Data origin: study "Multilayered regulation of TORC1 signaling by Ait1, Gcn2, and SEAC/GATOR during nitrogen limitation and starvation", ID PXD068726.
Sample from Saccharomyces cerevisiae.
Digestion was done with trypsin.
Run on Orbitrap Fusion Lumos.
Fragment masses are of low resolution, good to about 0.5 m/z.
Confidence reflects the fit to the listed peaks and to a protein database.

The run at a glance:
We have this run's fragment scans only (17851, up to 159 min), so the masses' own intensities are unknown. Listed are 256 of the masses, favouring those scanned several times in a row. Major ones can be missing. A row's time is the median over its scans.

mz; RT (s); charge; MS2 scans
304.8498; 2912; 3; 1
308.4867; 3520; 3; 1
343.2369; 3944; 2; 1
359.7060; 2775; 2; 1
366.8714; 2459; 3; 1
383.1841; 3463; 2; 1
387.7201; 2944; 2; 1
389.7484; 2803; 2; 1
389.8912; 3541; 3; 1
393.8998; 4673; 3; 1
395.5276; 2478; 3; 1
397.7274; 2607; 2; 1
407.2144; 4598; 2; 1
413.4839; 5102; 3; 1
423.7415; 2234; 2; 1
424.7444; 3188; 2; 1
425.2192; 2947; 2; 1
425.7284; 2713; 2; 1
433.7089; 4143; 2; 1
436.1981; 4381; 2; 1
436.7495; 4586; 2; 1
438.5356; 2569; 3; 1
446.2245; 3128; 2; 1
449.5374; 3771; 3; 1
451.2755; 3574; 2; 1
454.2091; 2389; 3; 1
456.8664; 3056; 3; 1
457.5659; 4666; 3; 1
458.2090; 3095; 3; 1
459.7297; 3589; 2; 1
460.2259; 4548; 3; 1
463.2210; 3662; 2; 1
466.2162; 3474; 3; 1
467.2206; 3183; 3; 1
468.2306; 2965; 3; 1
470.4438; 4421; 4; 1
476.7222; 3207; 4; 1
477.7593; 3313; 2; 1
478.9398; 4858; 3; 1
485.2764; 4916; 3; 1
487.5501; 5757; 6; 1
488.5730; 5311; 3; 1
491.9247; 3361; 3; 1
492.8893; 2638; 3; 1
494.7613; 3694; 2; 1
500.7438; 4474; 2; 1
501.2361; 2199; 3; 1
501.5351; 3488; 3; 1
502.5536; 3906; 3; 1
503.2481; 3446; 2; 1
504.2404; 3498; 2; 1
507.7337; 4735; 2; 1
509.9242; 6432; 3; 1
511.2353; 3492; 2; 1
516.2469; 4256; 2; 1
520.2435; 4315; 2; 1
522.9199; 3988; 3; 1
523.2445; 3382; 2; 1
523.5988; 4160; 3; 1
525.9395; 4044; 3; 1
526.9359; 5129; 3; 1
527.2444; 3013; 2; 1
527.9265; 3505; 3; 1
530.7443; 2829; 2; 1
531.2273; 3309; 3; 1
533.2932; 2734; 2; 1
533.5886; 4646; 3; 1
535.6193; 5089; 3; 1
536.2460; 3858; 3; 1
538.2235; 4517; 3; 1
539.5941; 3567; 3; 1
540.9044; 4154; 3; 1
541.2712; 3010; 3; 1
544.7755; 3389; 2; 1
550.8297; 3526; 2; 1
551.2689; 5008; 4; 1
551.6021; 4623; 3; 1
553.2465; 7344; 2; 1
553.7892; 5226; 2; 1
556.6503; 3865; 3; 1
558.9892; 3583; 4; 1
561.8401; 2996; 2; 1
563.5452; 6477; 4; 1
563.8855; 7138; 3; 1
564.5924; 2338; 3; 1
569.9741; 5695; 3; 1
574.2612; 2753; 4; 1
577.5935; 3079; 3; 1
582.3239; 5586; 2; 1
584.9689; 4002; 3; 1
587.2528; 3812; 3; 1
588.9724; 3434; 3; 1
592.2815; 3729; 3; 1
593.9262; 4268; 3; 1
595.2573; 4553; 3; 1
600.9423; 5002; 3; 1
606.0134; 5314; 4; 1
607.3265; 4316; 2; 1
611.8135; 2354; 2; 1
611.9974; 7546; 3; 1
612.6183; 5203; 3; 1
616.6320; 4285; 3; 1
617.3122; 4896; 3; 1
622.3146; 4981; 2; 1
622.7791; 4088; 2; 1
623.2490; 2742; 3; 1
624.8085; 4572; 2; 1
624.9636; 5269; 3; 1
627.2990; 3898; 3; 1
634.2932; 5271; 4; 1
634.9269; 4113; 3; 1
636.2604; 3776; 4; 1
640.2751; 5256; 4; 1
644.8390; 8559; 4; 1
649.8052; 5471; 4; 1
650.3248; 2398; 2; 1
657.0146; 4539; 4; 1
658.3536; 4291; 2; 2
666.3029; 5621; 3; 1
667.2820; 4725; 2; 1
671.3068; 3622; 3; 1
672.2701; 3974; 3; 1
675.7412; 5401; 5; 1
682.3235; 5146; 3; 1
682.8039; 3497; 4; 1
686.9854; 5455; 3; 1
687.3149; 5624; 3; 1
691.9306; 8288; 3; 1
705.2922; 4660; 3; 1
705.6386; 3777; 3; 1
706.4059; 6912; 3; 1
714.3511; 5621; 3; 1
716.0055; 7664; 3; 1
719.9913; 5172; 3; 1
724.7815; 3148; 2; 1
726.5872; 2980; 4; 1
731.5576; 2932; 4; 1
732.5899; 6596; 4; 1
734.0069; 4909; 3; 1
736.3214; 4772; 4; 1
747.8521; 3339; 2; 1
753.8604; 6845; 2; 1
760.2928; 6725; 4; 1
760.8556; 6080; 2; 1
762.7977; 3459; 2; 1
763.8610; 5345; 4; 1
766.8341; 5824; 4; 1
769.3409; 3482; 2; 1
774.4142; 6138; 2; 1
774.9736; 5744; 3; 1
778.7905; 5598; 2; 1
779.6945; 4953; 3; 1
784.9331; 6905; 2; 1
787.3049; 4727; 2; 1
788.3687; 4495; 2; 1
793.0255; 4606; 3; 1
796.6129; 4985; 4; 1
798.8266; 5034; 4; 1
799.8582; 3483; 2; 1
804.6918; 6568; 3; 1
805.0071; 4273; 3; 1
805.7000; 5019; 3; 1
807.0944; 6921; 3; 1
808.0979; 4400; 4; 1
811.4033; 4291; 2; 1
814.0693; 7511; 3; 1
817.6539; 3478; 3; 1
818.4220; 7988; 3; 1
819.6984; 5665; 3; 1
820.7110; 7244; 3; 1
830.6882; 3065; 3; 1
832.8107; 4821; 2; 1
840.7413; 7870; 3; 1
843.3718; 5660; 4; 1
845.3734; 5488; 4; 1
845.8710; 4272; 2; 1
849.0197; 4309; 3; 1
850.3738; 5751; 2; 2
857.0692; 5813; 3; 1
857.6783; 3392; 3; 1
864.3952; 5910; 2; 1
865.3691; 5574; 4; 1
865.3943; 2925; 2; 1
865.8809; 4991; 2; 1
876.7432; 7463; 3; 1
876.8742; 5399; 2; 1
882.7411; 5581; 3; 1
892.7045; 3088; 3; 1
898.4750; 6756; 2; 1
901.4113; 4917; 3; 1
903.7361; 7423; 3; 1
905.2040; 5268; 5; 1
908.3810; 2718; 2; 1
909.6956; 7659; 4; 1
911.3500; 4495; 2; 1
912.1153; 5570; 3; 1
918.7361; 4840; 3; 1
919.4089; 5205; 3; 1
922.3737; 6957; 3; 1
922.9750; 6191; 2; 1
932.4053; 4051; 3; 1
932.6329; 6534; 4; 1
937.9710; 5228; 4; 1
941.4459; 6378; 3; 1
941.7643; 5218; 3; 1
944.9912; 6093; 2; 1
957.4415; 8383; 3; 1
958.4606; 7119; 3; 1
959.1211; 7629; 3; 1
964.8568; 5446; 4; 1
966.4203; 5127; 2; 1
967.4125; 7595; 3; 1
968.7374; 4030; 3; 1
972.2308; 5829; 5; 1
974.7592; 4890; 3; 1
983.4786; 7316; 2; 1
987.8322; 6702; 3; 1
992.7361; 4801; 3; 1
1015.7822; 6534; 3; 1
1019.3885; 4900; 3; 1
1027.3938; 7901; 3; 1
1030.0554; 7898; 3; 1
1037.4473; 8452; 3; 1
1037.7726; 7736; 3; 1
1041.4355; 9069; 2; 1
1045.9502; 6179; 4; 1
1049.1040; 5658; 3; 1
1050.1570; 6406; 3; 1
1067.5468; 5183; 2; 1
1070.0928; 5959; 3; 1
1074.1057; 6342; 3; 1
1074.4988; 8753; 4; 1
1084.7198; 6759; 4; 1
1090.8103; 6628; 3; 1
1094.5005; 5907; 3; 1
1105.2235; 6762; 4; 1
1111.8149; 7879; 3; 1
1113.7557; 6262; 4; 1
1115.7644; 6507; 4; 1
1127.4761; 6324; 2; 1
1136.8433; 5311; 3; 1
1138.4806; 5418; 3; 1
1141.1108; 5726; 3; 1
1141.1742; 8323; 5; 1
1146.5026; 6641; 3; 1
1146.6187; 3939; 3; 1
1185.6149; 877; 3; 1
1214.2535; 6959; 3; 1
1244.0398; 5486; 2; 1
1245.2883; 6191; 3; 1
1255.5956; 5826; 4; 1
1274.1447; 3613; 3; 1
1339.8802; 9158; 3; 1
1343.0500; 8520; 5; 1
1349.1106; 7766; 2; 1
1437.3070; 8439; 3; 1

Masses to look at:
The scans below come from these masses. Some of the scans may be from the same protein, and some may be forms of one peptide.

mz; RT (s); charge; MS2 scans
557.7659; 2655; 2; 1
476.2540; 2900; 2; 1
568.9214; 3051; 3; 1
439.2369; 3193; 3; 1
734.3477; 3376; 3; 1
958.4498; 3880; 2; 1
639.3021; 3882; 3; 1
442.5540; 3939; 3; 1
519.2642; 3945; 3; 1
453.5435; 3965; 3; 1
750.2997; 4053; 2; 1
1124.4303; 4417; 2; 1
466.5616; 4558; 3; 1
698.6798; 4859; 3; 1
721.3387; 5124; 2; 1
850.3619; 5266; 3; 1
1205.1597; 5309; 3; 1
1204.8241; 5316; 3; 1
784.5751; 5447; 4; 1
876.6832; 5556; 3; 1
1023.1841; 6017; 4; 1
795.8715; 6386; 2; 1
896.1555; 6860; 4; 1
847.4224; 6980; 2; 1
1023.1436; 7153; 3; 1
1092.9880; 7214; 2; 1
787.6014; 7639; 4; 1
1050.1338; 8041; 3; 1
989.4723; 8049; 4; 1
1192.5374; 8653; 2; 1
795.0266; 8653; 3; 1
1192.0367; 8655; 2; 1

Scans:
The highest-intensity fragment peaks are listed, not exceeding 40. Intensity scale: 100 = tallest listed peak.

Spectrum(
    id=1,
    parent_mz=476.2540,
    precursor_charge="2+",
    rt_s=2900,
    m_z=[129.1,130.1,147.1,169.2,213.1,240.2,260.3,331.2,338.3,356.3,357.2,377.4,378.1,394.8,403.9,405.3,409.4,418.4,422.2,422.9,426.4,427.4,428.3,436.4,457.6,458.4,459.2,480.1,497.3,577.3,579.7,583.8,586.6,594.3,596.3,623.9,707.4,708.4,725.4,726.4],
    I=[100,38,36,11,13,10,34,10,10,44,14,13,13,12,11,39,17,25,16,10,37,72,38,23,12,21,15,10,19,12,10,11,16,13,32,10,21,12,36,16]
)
Peptide: KEVS(ph)PALK
P(correct): 0.99
Not ruled out: none close
Source protein: Protein LAS1 (LAS1, P36146)
Fragment annotation: y1-H2O 129.1 | precursor-H3PO4^2 427.4 | y4 428.3 | b4-H3PO4 426.4 | y1 147.1 | y7-H3PO4 725.4 | y2 260.3 | y6-H3PO4 596.3 | b7-H3PO4 707.4 | y5-H3PO4 497.3 | y7-H3PO4+i 726.4 | b6-H3PO4 594.3 | y5-H2O 577.3 | b7-H3PO4+i 708.4 | b2-H2O 240.2 | y3 331.2

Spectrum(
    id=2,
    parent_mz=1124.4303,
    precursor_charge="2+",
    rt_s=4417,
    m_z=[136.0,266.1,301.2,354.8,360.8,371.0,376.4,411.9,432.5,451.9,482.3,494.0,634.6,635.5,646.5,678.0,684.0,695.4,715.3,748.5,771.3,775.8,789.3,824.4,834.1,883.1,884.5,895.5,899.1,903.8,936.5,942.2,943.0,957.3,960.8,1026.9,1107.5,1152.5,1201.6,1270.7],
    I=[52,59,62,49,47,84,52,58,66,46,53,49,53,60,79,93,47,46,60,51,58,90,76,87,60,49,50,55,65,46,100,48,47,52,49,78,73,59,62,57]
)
Peptide: NGES(ph)DLS(ph)DYGNSNTEETKK
P(correct): 0.75
Not ruled out: NGESDLS(ph)DY(ph)GNSNTEETKK, 0.05; none of these, 0.20
Source protein: Protein BFR2 (BFR2, Q06631), if the peptide is right
Fragment annotation, assuming the first: y8 936.5 | y10 1107.5 | b3 301.2 | y11 1270.7 | y3 376.4

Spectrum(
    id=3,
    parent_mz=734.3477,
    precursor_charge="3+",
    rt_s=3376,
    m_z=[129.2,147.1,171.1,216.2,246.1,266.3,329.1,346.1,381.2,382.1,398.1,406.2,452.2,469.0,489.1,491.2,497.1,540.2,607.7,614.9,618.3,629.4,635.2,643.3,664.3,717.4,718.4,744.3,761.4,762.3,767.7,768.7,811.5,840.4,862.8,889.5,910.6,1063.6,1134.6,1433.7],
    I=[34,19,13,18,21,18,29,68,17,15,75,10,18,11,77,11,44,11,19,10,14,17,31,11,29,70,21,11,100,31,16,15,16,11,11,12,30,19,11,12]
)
Peptide: IST(ph)PTSTPTTASSKPSSSGGNR
P(correct): 0.65
Not ruled out: IS(ph)TPTSTPTTASSKPSSSGGNR, 0.30
Source protein: HMG2-induced ER-remodeling protein 1 (HER1, Q12276)
Fragment annotation, assuming the first: y8 761.4 | y10^2 489.1 | y15^2 717.4 | y3 346.1 | y20-H3PO4^3 635.2 | y8+i 762.3 | y19^2 910.6 | y3-NH3 329.1 | y7 664.3 | y11 1063.6 | y19^3 or b13-H3PO4^2 607.7 | b4-H3PO4 or y8^2 381.2 | y17^2 811.5 | y16^2 767.7 | y13^2 618.3 | y9 889.5 | y15 1433.7 | y12 1134.6 | y8-NH3 744.3

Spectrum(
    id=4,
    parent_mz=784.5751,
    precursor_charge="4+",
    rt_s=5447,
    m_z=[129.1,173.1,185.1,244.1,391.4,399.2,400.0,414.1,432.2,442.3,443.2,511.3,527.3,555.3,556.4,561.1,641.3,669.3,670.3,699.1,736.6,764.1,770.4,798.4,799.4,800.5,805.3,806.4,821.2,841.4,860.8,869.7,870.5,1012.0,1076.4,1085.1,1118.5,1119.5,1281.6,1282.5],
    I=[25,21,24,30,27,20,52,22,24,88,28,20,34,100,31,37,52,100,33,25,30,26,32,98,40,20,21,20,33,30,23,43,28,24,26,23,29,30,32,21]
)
Peptide: RDGLLNEAEGDNIDEDYES(ph)DEDEERK
P(correct): 0.90
Not ruled out: none close
Source protein: THO complex subunit MFT1 (MFT1, P33441)
Fragment annotation: b5 555.3 | b6 669.3 | b7 798.4 | b4 442.3 | b7^2 400.0 | y13^2 or b8 869.7 | b7+i 799.4 | y4 561.1 | b15^2 or y13-H3PO4^2 821.2 | b6+i 670.3 | a7 770.4 | y10-H3PO4 1281.6 | b5+i 556.4 | a2 244.1 | a8 841.4 | y9-H3PO4 1118.5 | b4+i 443.2 | a1 or y1-H2O 129.1 | b13^2 or y11-H3PO4^2 699.1 | y3 432.2 | y13-H2O^2 860.8 | y18-H3PO4^2 1085.1 | y6 805.3 | y10-H3PO4+i 1282.5

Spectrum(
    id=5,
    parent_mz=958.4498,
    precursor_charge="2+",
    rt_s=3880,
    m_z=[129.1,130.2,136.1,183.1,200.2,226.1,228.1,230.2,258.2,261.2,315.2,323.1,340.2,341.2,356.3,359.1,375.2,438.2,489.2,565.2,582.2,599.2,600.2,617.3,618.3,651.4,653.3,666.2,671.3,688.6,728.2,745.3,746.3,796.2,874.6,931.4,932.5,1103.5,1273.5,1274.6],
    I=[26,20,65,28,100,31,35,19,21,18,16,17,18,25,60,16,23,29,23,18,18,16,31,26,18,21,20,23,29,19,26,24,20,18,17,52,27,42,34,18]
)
Peptide: NLQEGTGLGDGEGAQNNNK
P(correct): 0.99
Not ruled out: none close
Source protein: Midasin (MDN1, Q12019)
Fragment annotation: a2 200.2 | b3 356.3 | y9 931.4 | y11 1103.5 | b2 228.1 | y13 1273.5 | y5-NH3 or y12-H2O^2 600.2 | y6-NH3 671.3 | y9+i 932.5 | y5 617.3 | y1-H2O 129.1 | y7-NH3 728.2 | y7 745.3 | y4 489.2 | y3 375.2 | y2 261.2 | y13+i 1274.6

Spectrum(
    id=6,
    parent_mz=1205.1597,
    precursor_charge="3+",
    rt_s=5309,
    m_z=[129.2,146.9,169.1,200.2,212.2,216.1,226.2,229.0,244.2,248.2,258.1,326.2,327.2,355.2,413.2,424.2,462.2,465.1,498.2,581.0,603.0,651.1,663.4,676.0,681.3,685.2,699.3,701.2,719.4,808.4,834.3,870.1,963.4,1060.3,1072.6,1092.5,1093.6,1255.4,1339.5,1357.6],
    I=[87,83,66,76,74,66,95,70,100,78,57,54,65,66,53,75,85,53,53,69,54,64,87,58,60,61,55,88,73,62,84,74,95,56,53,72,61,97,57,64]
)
Peptide: GAGADATDTQEQDDVGGSGTT(ph)QNTYEEDQEDVTK selected as M+1
P(correct): 0.20
Not ruled out: GAGADATDT(ph)QEQDDVGGSGTTQNTYEEDQEDVTK selected as M+1, 0.20; GAGADATDTQEQDDVGGS(ph)GTTQNTYEEDQEDVTK selected as M+1, 0.15; GAGADAT(ph)DTQEQDDVGGSGTTQNTYEEDQEDVTK selected as M+1, 0.15; none of these, 0.30
Source protein: Midasin (MDN1, Q12019), if the peptide is right
Fragment annotation, assuming the first: y10 1255.4 | y8 963.4 | y4 462.2 | y7 834.3 | y1 146.9 | y2 248.2 | y6 719.4 | y9 1092.5 | y9+i 1093.6

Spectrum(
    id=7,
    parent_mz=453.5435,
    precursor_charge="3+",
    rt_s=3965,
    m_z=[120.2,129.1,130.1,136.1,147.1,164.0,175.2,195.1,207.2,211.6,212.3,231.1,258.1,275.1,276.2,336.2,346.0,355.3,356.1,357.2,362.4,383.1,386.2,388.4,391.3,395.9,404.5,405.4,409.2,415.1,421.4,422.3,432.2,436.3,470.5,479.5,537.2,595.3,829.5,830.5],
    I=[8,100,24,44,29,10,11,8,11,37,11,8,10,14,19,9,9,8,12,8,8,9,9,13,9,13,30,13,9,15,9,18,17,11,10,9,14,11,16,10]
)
Peptide: S(ph)SFKYEDFKK
P(correct): 0.55
Not ruled out: SS(ph)FKYEDFKK, 0.40
Source protein: Inhibitor of glycogen debranching 1 (IGD1, P43598)
Fragment annotation, assuming the first: y1-H2O 129.1 | imm. Y 136.1 | y3^2 211.6 | y1 147.1 | y3 422.3 | b4-H3PO4 432.2 | y6 829.5 | y6^2 415.1 | y4 537.2 | y2 275.1 | b5-H3PO4 595.3 | y2-NH3 258.1 | y6+i 830.5 | y7^2 479.5 | imm. F 120.2

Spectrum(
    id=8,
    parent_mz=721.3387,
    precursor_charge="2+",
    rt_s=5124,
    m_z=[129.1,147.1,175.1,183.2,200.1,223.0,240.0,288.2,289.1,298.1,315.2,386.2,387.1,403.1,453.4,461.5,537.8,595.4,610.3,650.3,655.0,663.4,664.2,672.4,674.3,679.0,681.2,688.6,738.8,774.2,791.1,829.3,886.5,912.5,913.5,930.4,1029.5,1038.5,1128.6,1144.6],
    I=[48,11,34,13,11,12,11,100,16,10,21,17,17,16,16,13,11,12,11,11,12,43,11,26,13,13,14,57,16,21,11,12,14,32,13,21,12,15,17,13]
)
Peptide: KADVTS(ph)LDEDLR
P(correct): 0.90
Not ruled out: KADVT(ph)SLDEDLR, 0.05
Source protein: Transgelin (SCP1, Q08873)
Fragment annotation, assuming the first: y2 288.2 | y1 175.1 | precursor-H3PO4^2 672.4 | y8-H3PO4 930.4 | b3 315.2 | a4 or y3-NH3 386.2 | y3 403.1 | y10-H3PO4 1144.6 | b2-NH3 183.2 | y9-H3PO4 1029.5 | y7-H3PO4 829.3 | b6-H2O 664.2 | b2 200.1 | b3-NH3 298.1

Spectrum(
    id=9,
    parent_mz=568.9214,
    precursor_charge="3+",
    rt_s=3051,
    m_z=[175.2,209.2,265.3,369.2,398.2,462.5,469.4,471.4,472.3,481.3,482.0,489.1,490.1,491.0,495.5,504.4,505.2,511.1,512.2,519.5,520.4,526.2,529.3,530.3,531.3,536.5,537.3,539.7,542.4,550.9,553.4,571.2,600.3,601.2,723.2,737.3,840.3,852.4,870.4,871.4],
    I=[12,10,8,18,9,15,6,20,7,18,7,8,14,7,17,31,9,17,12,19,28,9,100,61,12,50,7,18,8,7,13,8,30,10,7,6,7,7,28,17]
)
Peptide: ERESS(ph)IGEHAPGAER
P(correct): 0.45
Not ruled out: ERES(ph)SIGEHAPGAER, 0.45
Source protein: Inhibitor of glycogen debranching 1 (IGD1, P43598)
Fragment annotation, assuming the first: y5 529.3 | precursor-H3PO4^3 536.5 | b9-H3PO4^2 504.4 | y6 600.3 | b8-H3PO4 870.4 | y7^2 or b9^3 369.2 | b10-H3PO4^2 539.7 | b8-H3PO4+i 871.4 | b14^3 or y5-H2O 511.1 | y9^2 462.5 | b9^2 or y11-H3PO4^2 553.4 | y1 175.2 | y6+i 601.2 | y14^3 526.2 | b5-H3PO4 571.2 | y5^2 265.3 | y7 737.3

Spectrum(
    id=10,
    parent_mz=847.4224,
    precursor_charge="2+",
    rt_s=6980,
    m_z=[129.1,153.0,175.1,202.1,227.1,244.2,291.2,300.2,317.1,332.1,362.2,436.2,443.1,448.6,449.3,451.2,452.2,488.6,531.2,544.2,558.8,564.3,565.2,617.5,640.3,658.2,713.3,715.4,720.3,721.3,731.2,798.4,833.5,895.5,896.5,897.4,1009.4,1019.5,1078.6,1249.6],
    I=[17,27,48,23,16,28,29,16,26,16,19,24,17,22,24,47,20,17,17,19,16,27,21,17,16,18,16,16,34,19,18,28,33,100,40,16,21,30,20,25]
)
Peptide: QDGC(cam)TIWLTGLSASGK
P(correct): 0.99
Not ruled out: none close
Source protein: Adenylyl-sulfate kinase (MET14, Q02196)
Fragment annotation: y8 720.3 | y9 833.5 | y10 1019.5 | y3 291.2 | b2 244.2 | y5 449.3 | y4 362.2 | y8+i 721.3 | b5-H2O 544.2 | b6-NH3 658.2 | y1-H2O 129.1 | b4-H2O 443.1 | y12^2 617.5 | b2-NH3 227.1

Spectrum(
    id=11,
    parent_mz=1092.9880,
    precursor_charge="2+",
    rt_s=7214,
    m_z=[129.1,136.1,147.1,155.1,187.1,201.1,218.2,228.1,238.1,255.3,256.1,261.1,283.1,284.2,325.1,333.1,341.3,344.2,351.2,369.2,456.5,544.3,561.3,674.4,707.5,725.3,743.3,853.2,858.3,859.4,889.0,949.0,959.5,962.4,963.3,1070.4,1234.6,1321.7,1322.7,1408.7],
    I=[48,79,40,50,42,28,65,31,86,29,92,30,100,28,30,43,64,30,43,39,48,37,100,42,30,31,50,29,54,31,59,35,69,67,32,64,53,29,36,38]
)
Peptide: FYPGTLSSFQTDS(ph)INNDAK
P(correct): 0.80
Not ruled out: FYPGTLSSFQT(ph)DSINNDAK, 0.15
Source protein: Pheromone alpha factor receptor (STE2, D6VTK4)
Fragment annotation, assuming the first: y5 561.3 | a2 283.1 | imm. Y 136.1 | y9-H3PO4 959.5 | y2 218.2 | y17-H3PO4^2 889.0 | y11-H3PO4 1234.6 | y7-H3PO4 743.3 | y1-H2O 129.1 | y3 333.1 | y6 674.4 | y1 147.1 | y13-H3PO4 1408.7 | y10-H3PO4^2 or y5-NH3 544.3 | y12-H3PO4 1321.7 | b8 853.2 | y2-NH3 201.1

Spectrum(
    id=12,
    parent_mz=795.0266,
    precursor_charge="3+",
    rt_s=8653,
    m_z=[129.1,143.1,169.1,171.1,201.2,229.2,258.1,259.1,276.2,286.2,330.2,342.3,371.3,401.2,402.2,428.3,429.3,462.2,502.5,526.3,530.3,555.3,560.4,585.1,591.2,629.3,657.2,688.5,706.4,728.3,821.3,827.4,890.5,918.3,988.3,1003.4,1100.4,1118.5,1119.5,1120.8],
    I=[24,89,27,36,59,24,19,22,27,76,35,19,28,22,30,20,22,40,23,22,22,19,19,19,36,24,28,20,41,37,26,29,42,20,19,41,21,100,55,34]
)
Peptide: AVDLAEEVNLIDLS(ph)DDEGEEK
P(correct): 0.99
Not ruled out: none close
Source protein: GTPase-activating protein GYP2 (MDR1, P53258)
Fragment annotation: a2 143.1 | b3 286.2 | y6 706.4 | y9-H3PO4 1003.4 | y4 462.2 | b7 728.3 | y5 591.2 | b2 171.1 | b8 827.4 | a4 371.3 | y2 276.2 | y7 821.3 | y1-H2O 129.1 | y9-H3PO4^2 502.5 | y2-NH3 259.1 | y8 988.3 | a3 or y2-H2O 258.1

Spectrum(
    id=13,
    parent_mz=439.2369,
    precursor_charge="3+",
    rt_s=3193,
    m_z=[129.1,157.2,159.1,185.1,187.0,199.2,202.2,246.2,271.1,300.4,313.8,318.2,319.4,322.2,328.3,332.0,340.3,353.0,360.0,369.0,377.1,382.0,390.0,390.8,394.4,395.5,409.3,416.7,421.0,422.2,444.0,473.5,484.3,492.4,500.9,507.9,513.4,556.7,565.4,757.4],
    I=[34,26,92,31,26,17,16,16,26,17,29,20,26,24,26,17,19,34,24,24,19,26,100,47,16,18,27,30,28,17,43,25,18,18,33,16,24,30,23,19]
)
Peptide: SVLASTSADHTVK
P(correct): 0.70
Not ruled out: none of these, 0.30
Source protein: Periodic tryptophan protein 1 (PWP1, P21304), if the peptide is right
Fragment annotation: a2 159.1 | y1-H2O 129.1 | b9^2 416.7 | b2 187.0 | y9^2 473.5 | y11^2 565.4 | y7 757.4 | y4 484.3 | y5^2 or b3 300.4 | y2 246.2

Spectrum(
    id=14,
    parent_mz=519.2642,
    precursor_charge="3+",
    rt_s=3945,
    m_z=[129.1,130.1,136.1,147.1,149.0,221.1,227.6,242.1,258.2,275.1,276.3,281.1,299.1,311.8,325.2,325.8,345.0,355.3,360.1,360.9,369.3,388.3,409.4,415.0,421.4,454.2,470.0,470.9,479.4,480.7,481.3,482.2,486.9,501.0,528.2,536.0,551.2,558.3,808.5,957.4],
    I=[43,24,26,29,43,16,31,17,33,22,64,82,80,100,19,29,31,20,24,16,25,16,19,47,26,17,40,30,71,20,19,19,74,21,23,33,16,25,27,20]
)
Peptide: T(ph)RSHSVSYGLLQK
P(correct): 0.90
Not ruled out: TRSHS(ph)VSYGLLQK, 0.05
Source protein: HMG2-induced ER-remodeling protein 1 (HER1, Q12276)
Fragment annotation, assuming the first: precursor-H3PO4^3 486.9 | b9-H3PO4^2 479.4 | b5-H3PO4^2 276.3 | y1-H2O 129.1 | b10-H3PO4^2 536.0 | y1 147.1 | b6-H3PO4^2 325.8 | y7 808.5 | imm. Y 136.1 | b7-H3PO4^2 369.3 | y5 558.3 | b9^2 528.2 | y2 275.1 | b9-H3PO4 957.4 | b7-H2O^2 409.4 | b5^2 325.2 | y8^2 454.2 | b5-H3PO4 551.2 | y3 388.3

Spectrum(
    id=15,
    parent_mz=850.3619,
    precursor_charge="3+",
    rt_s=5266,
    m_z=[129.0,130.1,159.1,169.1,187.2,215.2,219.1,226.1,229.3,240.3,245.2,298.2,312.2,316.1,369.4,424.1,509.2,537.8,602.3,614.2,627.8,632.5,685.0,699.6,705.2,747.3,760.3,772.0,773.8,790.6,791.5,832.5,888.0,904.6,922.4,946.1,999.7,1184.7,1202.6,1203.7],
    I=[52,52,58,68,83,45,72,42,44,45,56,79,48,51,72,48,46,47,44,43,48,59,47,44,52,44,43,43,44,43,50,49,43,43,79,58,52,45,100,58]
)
Peptide: EGEVEPVDM(ox)YT(ph)PDTAADEEARK selected as M+1
P(correct): 0.65
Not ruled out: EGEVEPVDM(ox)Y(ph)TPDTAADEEARK selected as M+1, 0.20; none of these, 0.15
Source protein: Pheromone alpha factor receptor (STE2, D6VTK4)
Fragment annotation, assuming the first: y11 1202.6 | b2 187.2 | y5 632.5 | y11+i 1203.7 | a2 159.1 | b3 316.1 | y13^2 773.8 | y6 747.3 | y11^2 602.3

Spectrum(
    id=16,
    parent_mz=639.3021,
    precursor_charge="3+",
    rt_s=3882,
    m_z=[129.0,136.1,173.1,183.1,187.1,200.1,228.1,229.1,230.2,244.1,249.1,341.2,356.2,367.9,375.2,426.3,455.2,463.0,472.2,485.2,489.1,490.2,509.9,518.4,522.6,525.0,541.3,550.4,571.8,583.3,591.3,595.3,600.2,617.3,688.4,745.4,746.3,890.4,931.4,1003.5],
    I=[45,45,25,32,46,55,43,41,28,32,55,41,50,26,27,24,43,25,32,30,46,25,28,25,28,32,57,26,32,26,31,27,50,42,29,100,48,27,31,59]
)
The same neutral mass as scan 5, in a different charge state and at about the same time. The peaks in common include scan 5's b2, b3, y3, y4, y5, y7 and y9.
Peptide: NLQEGTGLGDGEGAQNNNK
P(correct): 0.99
Not ruled out: none close
Source protein: Midasin (MDN1, Q12019)
Fragment annotation: y7 745.4 | a2 200.1 | b3 356.2 | y7+i 746.3 | y4 489.1 | y1-H2O 129.0 | b2 228.1 | y5 617.3 | y9 931.4 | b4 485.2 | y3 375.2

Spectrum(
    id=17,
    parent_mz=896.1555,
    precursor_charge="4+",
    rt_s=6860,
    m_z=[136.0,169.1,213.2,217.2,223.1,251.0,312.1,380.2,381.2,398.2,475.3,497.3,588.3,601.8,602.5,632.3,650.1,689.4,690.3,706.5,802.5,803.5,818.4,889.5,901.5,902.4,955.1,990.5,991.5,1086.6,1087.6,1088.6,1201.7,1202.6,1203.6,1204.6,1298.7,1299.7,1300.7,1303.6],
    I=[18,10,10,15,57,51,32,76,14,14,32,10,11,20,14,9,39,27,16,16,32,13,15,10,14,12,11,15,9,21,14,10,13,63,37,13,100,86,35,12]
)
Peptide: IGPFADAS(ph)YKEGEVEPVDMYTPDTAADEEARK
P(correct): 0.25
Not ruled out: IGPFADASY(ph)KEGEVEPVDMYTPDTAADEEARK, 0.15; IGPFADASYKEGEVEPVDMYT(ph)PDTAADEEARK, 0.10; IGPFADASYKEGEVEPVDMY(ph)TPDTAADEEARK, 0.05; none of these, 0.45
Source protein: Pheromone alpha factor receptor (STE2, D6VTK4), if the peptide is right
Fragment annotation, assuming the first: y11 1202.6 | y11+i 1203.6 | y11^2 601.8 | imm. Y 136.0 | y7 818.4 | y9 990.5 | y12 1303.6 | y17^2 955.1 | y8 889.5 | y5 632.3 | y9+i 991.5

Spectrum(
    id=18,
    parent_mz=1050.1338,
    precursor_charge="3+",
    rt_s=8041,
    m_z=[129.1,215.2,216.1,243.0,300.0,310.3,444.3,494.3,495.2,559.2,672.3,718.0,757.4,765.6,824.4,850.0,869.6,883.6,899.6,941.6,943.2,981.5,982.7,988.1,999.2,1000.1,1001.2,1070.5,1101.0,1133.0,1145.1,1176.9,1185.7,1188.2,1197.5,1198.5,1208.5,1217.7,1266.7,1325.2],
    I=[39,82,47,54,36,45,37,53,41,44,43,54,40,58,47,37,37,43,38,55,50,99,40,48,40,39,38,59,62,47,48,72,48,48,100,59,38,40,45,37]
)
Peptide: LEGADDRLEADDS(ph)DDLENIDSGDLALYK selected as M+1
P(correct): 0.80
Not ruled out: LEGADDRLEADDSDDLENIDS(ph)GDLALYK selected as M+1, 0.10
Source protein: Translation machinery-associated protein 17 (TMA17, Q12513)
Fragment annotation, assuming the first: y9 981.5 | a2 215.2 | b10 1070.5 | b2 243.0 | y4 494.3 | b11 1185.7 | y2 310.3 | b7 757.4 | y9+i 982.7 | y1-H2O 129.1 | y11 1208.5 | b3 300.0

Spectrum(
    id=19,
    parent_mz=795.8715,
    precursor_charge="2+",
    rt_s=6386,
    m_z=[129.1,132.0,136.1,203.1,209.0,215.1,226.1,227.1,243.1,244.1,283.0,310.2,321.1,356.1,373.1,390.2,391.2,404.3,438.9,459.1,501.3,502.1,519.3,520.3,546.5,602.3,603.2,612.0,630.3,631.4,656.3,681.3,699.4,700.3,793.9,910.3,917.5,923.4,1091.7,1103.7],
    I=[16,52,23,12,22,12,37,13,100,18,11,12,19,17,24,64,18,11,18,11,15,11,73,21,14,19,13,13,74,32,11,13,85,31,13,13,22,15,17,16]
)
Peptide: NQFYQLPT(ph)PTSSK
P(correct): 0.95
Not ruled out: none close
Source protein: Pheromone alpha factor receptor (STE2, D6VTK4)
Fragment annotation: b2 243.1 | y7-H3PO4 699.4 | y5 519.3 | b3 390.2 | b2-NH3 226.1 | y6 700.3 | b3-NH3 373.1 | imm. Y 136.1 | y5+i 520.3 | y3 321.1 | y6-H3PO4 602.3 | b3+i 391.2 | y10-H3PO4 1103.7 | y1-H2O 129.1 | y5-H2O 501.3 | y8 910.3 | b5 681.3 | a2 215.1

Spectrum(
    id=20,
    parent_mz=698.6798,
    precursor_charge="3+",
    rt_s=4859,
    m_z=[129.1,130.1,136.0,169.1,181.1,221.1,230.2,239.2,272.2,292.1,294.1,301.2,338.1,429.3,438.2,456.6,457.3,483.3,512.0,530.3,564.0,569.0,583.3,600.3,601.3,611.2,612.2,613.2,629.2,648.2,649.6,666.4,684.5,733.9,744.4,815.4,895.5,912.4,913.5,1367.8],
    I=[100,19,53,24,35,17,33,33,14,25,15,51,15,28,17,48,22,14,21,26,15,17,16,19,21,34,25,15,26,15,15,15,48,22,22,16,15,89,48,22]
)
Peptide: YQHTVPETKPAFNLS(ph)PGK
P(correct): 0.99
Not ruled out: none close
Source protein: Transcription initiation factor TFIID subunit 4 (TAF4, P50105)
Fragment annotation: y1-H2O 129.1 | imm. Y 136.0 | y3 301.2 | y13-H3PO4^2 or y12^2 684.5 | b3 429.3 | b4 530.3 | b5 629.2 | b2 292.1 | y7-H3PO4 744.4 | y13-H3PO4 1367.8 | y8-H3PO4 815.4 | y8-H2O 895.5 | precursor-H3PO4^3 666.4 | y5-H3PO4 483.3

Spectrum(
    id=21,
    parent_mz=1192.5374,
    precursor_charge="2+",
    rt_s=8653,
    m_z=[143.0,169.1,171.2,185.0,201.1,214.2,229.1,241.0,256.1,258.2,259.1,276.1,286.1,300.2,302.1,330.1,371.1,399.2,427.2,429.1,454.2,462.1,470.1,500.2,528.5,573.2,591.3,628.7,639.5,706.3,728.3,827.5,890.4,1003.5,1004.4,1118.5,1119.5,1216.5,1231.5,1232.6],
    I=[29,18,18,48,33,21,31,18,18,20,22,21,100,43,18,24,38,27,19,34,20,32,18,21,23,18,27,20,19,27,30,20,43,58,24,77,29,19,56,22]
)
Peptide: AVDLAEEVNLIDLS(ph)DDEGEEK selected as M+1
P(correct): 0.99
Not ruled out: none close
Source protein: GTPase-activating protein GYP2 (MDR1, P53258)
Fragment annotation: b3 286.1 | y10-H3PO4 1118.5 | y9-H3PO4 1003.5 | y11-H3PO4 1231.5 | y8-H3PO4 890.4 | a4 371.1 | y4 462.1 | b7 728.3 | y10-H3PO4+i 1119.5 | a2 143.0 | y5 591.3 | b4 399.2 | y6 706.3 | y9-H3PO4+i 1004.4 | y2-NH3 259.1 | y11-H3PO4+i 1232.6 | y2 276.1 | a3 or y2-H2O 258.2 | b8 827.5 | y10 1216.5 | b5 470.1 | b2 171.2 | y5-H2O 573.2

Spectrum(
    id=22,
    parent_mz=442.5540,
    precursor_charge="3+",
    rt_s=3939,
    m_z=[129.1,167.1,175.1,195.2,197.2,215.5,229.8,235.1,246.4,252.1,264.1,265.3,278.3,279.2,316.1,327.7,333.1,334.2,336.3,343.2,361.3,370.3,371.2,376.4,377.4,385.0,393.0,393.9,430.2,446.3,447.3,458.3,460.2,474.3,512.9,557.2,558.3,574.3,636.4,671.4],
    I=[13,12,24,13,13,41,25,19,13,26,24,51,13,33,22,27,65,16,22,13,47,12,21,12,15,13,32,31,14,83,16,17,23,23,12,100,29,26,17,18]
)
Peptide: VPHGS(ph)PPQLGTR
P(correct): 0.99
Not ruled out: none close
Source protein: Inhibitor of glycogen debranching 1 (IGD1, P43598)
Fragment annotation: y4 446.3 | y3 333.1 | b6-H3PO4^2 279.2 | y5 574.3 | y1 175.1 | b5-H3PO4 460.2 | b3-H2O or y3-NH3 316.1 | y6^2 336.3 | y6 671.4 | y4+i 447.3 | b2 197.2 | y7^2 385.0

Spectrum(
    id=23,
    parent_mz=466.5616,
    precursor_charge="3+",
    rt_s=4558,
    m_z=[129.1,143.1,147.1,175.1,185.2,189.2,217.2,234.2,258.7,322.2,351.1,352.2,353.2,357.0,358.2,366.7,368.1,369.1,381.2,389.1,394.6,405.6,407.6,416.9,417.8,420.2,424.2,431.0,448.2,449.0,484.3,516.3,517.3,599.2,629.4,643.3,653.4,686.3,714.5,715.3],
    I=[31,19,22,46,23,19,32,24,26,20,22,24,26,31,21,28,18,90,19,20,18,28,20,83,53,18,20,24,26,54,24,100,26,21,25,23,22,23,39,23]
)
Peptide: KTS(ph)SDLGIFGHR
P(correct): 0.45
Not ruled out: KT(ph)SSDLGIFGHR, 0.35; KTSS(ph)DLGIFGHR, 0.20
Source protein: Protein OCA4 (OCA4, P25366)
Fragment annotation, assuming the first: y4 516.3 | y3 or a3 369.1 | y1 175.1 | b6^2 357.0 | y4^2 258.7 | y4+i 517.3 | y5 629.4 | b4 484.3 | y3-NH3 352.2 | y6 686.3 | y3^2 185.2 | y3-H2O 351.1 | b5 599.2

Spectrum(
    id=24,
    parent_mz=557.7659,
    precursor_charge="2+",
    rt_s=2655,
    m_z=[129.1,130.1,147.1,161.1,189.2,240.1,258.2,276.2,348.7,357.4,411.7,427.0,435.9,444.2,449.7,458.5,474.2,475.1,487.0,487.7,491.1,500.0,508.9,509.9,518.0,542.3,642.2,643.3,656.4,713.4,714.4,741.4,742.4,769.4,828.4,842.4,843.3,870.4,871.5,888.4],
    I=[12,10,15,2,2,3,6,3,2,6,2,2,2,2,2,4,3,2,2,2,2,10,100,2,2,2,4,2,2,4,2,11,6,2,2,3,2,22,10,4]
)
Peptide: TSERVS(ph)VEK
P(correct): 0.99
Not ruled out: none close
Source protein: Cytochrome b5 (CYB5, P40312)
Fragment annotation: precursor-H3PO4^2 508.9 | b8-H3PO4 870.4 | y1 147.1 | y1-H2O 129.1 | b7-H3PO4 741.4 | b8-H3PO4+i 871.5 | y2-H2O 258.2 | b7-H3PO4+i 742.4 | y8-H3PO4^2 458.5 | b6-H3PO4 642.2 | y2 276.2 | b4 474.2 | a2 161.1 | b8-H3PO4^2 435.9 | y4 542.3 | y4-H3PO4 444.2 | b6-H3PO4+i 643.3 | y7-H3PO4 828.4

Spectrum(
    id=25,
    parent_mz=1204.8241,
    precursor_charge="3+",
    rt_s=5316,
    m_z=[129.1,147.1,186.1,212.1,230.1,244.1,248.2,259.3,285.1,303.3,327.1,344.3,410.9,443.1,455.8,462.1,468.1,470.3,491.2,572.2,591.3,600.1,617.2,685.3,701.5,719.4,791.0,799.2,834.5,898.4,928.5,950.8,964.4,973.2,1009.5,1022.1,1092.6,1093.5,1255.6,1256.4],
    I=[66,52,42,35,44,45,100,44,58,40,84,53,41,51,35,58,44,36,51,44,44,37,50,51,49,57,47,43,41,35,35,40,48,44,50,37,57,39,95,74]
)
Peptide: GAGADATDTQEQDDVGGSGTT(ph)QNTYEEDQEDVTK
P(correct): 0.20
Not ruled out: GAGADATDTQEQDDVGGS(ph)GTTQNTYEEDQEDVTK, 0.15; GAGADATDT(ph)QEQDDVGGSGTTQNTYEEDQEDVTK, 0.15; GAGADATDTQEQDDVGGSGTTQNT(ph)YEEDQEDVTK, 0.15; none of these, 0.35
Source protein: Midasin (MDN1, Q12019), if the peptide is right
Fragment annotation, assuming the first: y2 248.2 | y10 1255.6 | y10+i 1256.4 | b2 129.1 | y4 462.1 | y9 1092.6 | y6 719.4 | y1 147.1 | b6 443.1 | y5 591.3 | b3 186.1 | y7 834.5 | y9+i 1093.5

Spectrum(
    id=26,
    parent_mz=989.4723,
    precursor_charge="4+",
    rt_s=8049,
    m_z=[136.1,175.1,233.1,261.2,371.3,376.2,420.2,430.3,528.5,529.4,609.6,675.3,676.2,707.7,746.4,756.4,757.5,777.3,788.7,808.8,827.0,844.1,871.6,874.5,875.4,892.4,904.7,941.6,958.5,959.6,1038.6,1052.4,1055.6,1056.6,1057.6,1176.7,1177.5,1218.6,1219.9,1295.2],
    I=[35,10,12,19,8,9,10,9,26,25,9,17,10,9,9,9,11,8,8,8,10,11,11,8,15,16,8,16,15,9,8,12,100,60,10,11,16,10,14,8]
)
Peptide: GEDPYISLPNQEDS(ph)QEEKQELQVYPSDNLVLAAR
P(correct): 0.80
Not ruled out: GEDPYIS(ph)LPNQEDSQEEKQELQVYPSDNLVLAAR, 0.05; none of these, 0.15
Source protein: Periodic tryptophan protein 1 (PWP1, P21304)
Fragment annotation, assuming the first: y10 1055.6 | y10+i 1056.6 | imm. Y 136.1 | y10^2 528.5 | y5 529.4 | b6 675.3 | y9 958.5 | b8 875.4 | y8 871.6 | y11 1218.6 | y1 175.1 | b6+i 676.2 | y7 756.4 | y9+i 959.6 | y4 430.3 | y10-NH3 1038.6

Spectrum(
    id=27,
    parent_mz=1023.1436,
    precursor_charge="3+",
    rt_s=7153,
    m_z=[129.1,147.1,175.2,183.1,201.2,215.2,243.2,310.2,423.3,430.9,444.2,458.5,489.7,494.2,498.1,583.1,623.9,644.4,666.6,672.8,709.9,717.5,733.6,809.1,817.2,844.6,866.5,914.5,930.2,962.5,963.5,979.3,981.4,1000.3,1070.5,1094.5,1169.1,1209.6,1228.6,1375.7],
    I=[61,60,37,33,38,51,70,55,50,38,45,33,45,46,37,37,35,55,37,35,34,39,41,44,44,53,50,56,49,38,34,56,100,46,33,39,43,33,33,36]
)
Peptide: LEGADDRLEADDSDDLENIDSGDLALYK
P(correct): 0.90
Not ruled out: none close
Source protein: Translation machinery-associated protein 17 (TMA17, Q12513)
Fragment annotation: y9 981.4 | b2 243.2 | y1-H2O 129.1 | y1 147.1 | y2 310.2 | a2 215.2 | y8 866.5 | y3 423.3 | y4 494.2 | y10 1094.5 | b10 1070.5

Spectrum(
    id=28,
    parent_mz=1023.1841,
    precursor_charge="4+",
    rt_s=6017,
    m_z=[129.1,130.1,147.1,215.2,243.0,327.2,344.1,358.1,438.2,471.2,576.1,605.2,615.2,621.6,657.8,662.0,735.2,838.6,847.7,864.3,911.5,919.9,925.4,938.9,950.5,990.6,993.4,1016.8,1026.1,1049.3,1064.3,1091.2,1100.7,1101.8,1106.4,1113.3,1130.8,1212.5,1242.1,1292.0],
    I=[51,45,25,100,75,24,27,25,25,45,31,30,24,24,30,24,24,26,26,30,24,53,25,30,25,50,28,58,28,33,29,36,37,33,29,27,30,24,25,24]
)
Peptide: ELVEDADDEKMDIDEEEM(ox)LS(ph)DIDAHDANNDVDSKK selected as M+1
P(correct): 0.75
Not ruled out: ELVEDADDEKM(ox)DIDEEEMLS(ph)DIDAHDANNDVDSKK selected as M+1, 0.10; ELVEDADDEKM(ox)DIDEEEMLSDIDAHDANNDVDS(ph)KK selected as M+1, 0.05
Source protein: Midasin (MDN1, Q12019)
Fragment annotation, assuming the first: a2 215.2 | b2 243.0 | y1-H2O 129.1 | y9 990.6 | b4 471.2 | y5 576.1 | b16^2 or y24^3 938.9 | y18-H3PO4^2 993.4 | y3-H2O 344.1 | y1 147.1

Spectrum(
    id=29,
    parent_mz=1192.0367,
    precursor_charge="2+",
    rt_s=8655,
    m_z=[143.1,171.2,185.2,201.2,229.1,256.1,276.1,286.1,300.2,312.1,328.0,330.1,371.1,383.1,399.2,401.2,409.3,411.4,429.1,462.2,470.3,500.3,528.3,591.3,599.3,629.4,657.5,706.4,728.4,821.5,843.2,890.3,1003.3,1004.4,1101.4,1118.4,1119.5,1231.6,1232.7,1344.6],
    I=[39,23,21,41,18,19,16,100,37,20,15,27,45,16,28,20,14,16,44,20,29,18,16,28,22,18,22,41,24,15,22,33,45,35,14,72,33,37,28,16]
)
Same neutral mass as scan 12, in a different charge state and at about the same time. The peaks in common include scan 12's b2, b3, b7, y2, y4, y5, y6 and y7.
Peptide: AVDLAEEVNLIDLS(ph)DDEGEEK
P(correct): 0.99
Not ruled out: none close
Source protein: GTPase-activating protein GYP2 (MDR1, P53258)
Fragment annotation: b3 286.1 | y10-H3PO4 1118.4 | y9-H3PO4 1003.3 | y6 706.4 | a2 143.1 | y11-H3PO4 1231.6 | y9-H3PO4+i 1004.4 | y10-H3PO4+i 1119.5 | y8-H3PO4 890.3 | b5 470.3 | y5 591.3 | y11-H3PO4+i 1232.7 | b4 399.2 | b7 728.4 | b2 171.2 | b6 599.3 | y4 462.2 | y12-H3PO4 1344.6 | y2 276.1 | y7 821.5 | y9 1101.4

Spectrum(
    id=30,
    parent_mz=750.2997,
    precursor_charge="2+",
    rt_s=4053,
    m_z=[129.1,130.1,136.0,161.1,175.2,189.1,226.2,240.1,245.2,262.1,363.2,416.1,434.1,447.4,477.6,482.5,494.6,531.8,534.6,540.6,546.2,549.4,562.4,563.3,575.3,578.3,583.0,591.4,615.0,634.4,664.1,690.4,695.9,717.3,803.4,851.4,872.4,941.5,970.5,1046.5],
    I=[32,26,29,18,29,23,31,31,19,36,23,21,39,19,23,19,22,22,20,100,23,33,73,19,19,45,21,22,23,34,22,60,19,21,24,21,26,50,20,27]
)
Peptide: TSS(ph)SSS(ph)LQQATSR
P(correct): 0.55
Not ruled out: TSSSS(ph)S(ph)LQQATSR, 0.10; TSSS(ph)SS(ph)LQQATSR, 0.10; TS(ph)SSSS(ph)LQQATSR, 0.05; none of these, 0.20
Source protein: Protein LST4 (LST4, P34239), if the peptide is right
Fragment annotation, assuming the first: y5 562.4 | y6 690.4 | y4 434.1 | y2 262.1 | y1 175.2 | y10-H3PO4 1046.5 | y8-H3PO4 872.4 | y7 803.4 | y3 363.2 | b2 189.1 | y4-H2O 416.1 | y8 970.5 | y5+i 563.3 | y2-NH3 245.2 | a2 161.1

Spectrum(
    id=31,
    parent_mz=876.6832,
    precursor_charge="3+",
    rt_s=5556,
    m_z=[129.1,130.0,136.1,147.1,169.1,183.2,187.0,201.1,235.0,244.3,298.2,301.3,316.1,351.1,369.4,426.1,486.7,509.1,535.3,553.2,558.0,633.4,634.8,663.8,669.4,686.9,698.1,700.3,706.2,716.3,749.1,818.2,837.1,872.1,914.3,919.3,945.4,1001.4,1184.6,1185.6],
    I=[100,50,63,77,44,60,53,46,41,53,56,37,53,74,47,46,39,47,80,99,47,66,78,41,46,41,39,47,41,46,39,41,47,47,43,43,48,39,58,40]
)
Peptide: EGEVEPVDM(ox)YT(ph)PDT(ph)AADEEARK
P(correct): 0.70
Not ruled out: EGEVEPVDM(ox)Y(ph)TPDT(ph)AADEEARK, 0.10; EGEVEPVDM(ox)Y(ph)T(ph)PDTAADEEARK, 0.10
Source protein: Pheromone alpha factor receptor (STE2, D6VTK4)
Fragment annotation, assuming the first: y1-H2O 129.1 | y1 147.1 | imm. Y 136.1 | b3 316.1 | b2 187.0 | y7 818.2

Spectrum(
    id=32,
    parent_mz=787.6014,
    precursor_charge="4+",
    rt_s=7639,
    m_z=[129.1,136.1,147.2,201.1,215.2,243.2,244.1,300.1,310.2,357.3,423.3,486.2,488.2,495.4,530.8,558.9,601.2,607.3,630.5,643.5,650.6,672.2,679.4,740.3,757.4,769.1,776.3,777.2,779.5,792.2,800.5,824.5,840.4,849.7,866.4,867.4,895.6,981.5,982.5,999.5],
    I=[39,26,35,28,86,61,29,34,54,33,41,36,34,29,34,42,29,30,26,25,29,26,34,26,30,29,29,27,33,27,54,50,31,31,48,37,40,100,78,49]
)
Against scan 27, this peptide measures about 79.97 Da heavier. The peaks in common include scan 27's b2, y1, y2, y3, y8 and y9.
Peptide: LEGADDRLEADDS(ph)DDLENIDSGDLALYK
P(correct): 0.98
Not ruled out: none close
Source protein: Translation machinery-associated protein 17 (TMA17, Q12513)
Fragment annotation: y9 981.5 | a2 215.2 | y9+i 982.5 | b2 243.2 | b15-H3PO4^2 800.5 | y2 310.2 | b9 999.5 | y8 866.4 | y3 423.3 | y1-H2O 129.1 | b5 486.2 | y1 147.2 | b3 300.1 | y7 779.5 | b15^2 or y22^3 849.7 | y5 607.3 | b7 757.4 | b6 601.2 | b12^2 650.6 | b14^2 792.2 | imm. Y 136.1 | b7-NH3 740.3

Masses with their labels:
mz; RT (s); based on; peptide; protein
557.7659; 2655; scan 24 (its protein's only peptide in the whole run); TSERVS(ph)VEK; CYB5 (rests on one peptide)
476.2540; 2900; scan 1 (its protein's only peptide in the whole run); KEVS(ph)PALK; LAS1 (rests on one peptide)
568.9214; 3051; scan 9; ERESS(ph)IGEHAPGAER (site uncertain); IGD1
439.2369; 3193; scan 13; SVLASTSADHTVK (uncertain); PWP1, if the peptide is right
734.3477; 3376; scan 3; IST(ph)PTSTPTTASSKPSSSGGNR (site uncertain); HER1
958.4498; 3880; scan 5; NLQEGTGLGDGEGAQNNNK; MDN1
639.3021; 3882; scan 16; NLQEGTGLGDGEGAQNNNK; MDN1
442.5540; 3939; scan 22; VPHGS(ph)PPQLGTR; IGD1
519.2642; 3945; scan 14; T(ph)RSHSVSYGLLQK (site uncertain); HER1
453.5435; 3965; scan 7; S(ph)SFKYEDFKK (site uncertain); IGD1
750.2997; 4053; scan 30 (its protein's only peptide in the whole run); TSS(ph)SSS(ph)LQQATSR (uncertain); LST4, if the peptide is right (rests on one peptide)
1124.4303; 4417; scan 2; NGES(ph)DLS(ph)DYGNSNTEETKK (uncertain); BFR2, if the peptide is right
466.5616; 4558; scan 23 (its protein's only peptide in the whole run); KTS(ph)SDLGIFGHR (site uncertain); OCA4 (rests on one peptide)
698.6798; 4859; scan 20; YQHTVPETKPAFNLS(ph)PGK; TAF4
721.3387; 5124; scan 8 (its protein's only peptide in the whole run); KADVTS(ph)LDEDLR (site uncertain); SCP1 (rests on one peptide)
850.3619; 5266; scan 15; EGEVEPVDM(ox)YT(ph)PDTAADEEARK selected as M+1 (site uncertain); STE2
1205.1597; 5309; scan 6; GAGADATDTQEQDDVGGSGTT(ph)QNTYEEDQEDVTK selected as M+1 (only a guess); MDN1, if the peptide is right
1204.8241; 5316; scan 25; GAGADATDTQEQDDVGGSGTT(ph)QNTYEEDQEDVTK (only a guess); MDN1, if the peptide is right
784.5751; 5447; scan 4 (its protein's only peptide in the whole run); RDGLLNEAEGDNIDEDYES(ph)DEDEERK; MFT1 (rests on one peptide)
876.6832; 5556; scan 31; EGEVEPVDM(ox)YT(ph)PDT(ph)AADEEARK (site uncertain); STE2
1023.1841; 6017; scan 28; ELVEDADDEKMDIDEEEM(ox)LS(ph)DIDAHDANNDVDSKK selected as M+1 (site uncertain); MDN1
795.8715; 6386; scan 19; NQFYQLPT(ph)PTSSK; STE2
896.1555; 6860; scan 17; IGPFADAS(ph)YKEGEVEPVDMYTPDTAADEEARK (only a guess); STE2, if the peptide is right
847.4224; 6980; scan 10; QDGC(cam)TIWLTGLSASGK; MET14
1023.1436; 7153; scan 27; LEGADDRLEADDSDDLENIDSGDLALYK; TMA17
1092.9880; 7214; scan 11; FYPGTLSSFQTDS(ph)INNDAK (site uncertain); STE2
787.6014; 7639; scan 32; LEGADDRLEADDS(ph)DDLENIDSGDLALYK; TMA17
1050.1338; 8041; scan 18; LEGADDRLEADDS(ph)DDLENIDSGDLALYK selected as M+1 (site uncertain); TMA17
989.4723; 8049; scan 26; GEDPYISLPNQEDS(ph)QEEKQELQVYPSDNLVLAAR (site uncertain); PWP1
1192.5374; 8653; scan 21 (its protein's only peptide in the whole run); AVDLAEEVNLIDLS(ph)DDEGEEK selected as M+1; MDR1 (rests on one peptide)
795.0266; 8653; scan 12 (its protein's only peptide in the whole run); AVDLAEEVNLIDLS(ph)DDEGEEK; MDR1 (rests on one peptide)
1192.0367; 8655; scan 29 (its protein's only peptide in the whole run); AVDLAEEVNLIDLS(ph)DDEGEEK; MDR1 (rests on one peptide)

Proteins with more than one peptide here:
- Scans 3 and 14: 2 peptides of HMG2-induced ER-remodeling protein 1 (HER1, Q12276). These scans cover residues 98-110 and 213-234 of its 1246 residues.
- Scans 5, 16 and 28: 2 peptides of Midasin (MDN1, Q12019). These scans cover residues 4057-4075 and 4536-4570 of its 4910 residues. Scans 6 and 25 may belong here too.
- Scans 7, 9 and 22: 3 peptides of Inhibitor of glycogen debranching 1 (IGD1, P43598). These scans cover residues 79-93, 160-171 and 174-183 of its 195 residues.
- Scans 11, 15, 19 and 31: 3 peptides of Pheromone alpha factor receptor (STE2, D6VTK4). These scans cover residues 319-337, 375-387 and 401-422 of its 431 residues. Scan 17 may belong here too.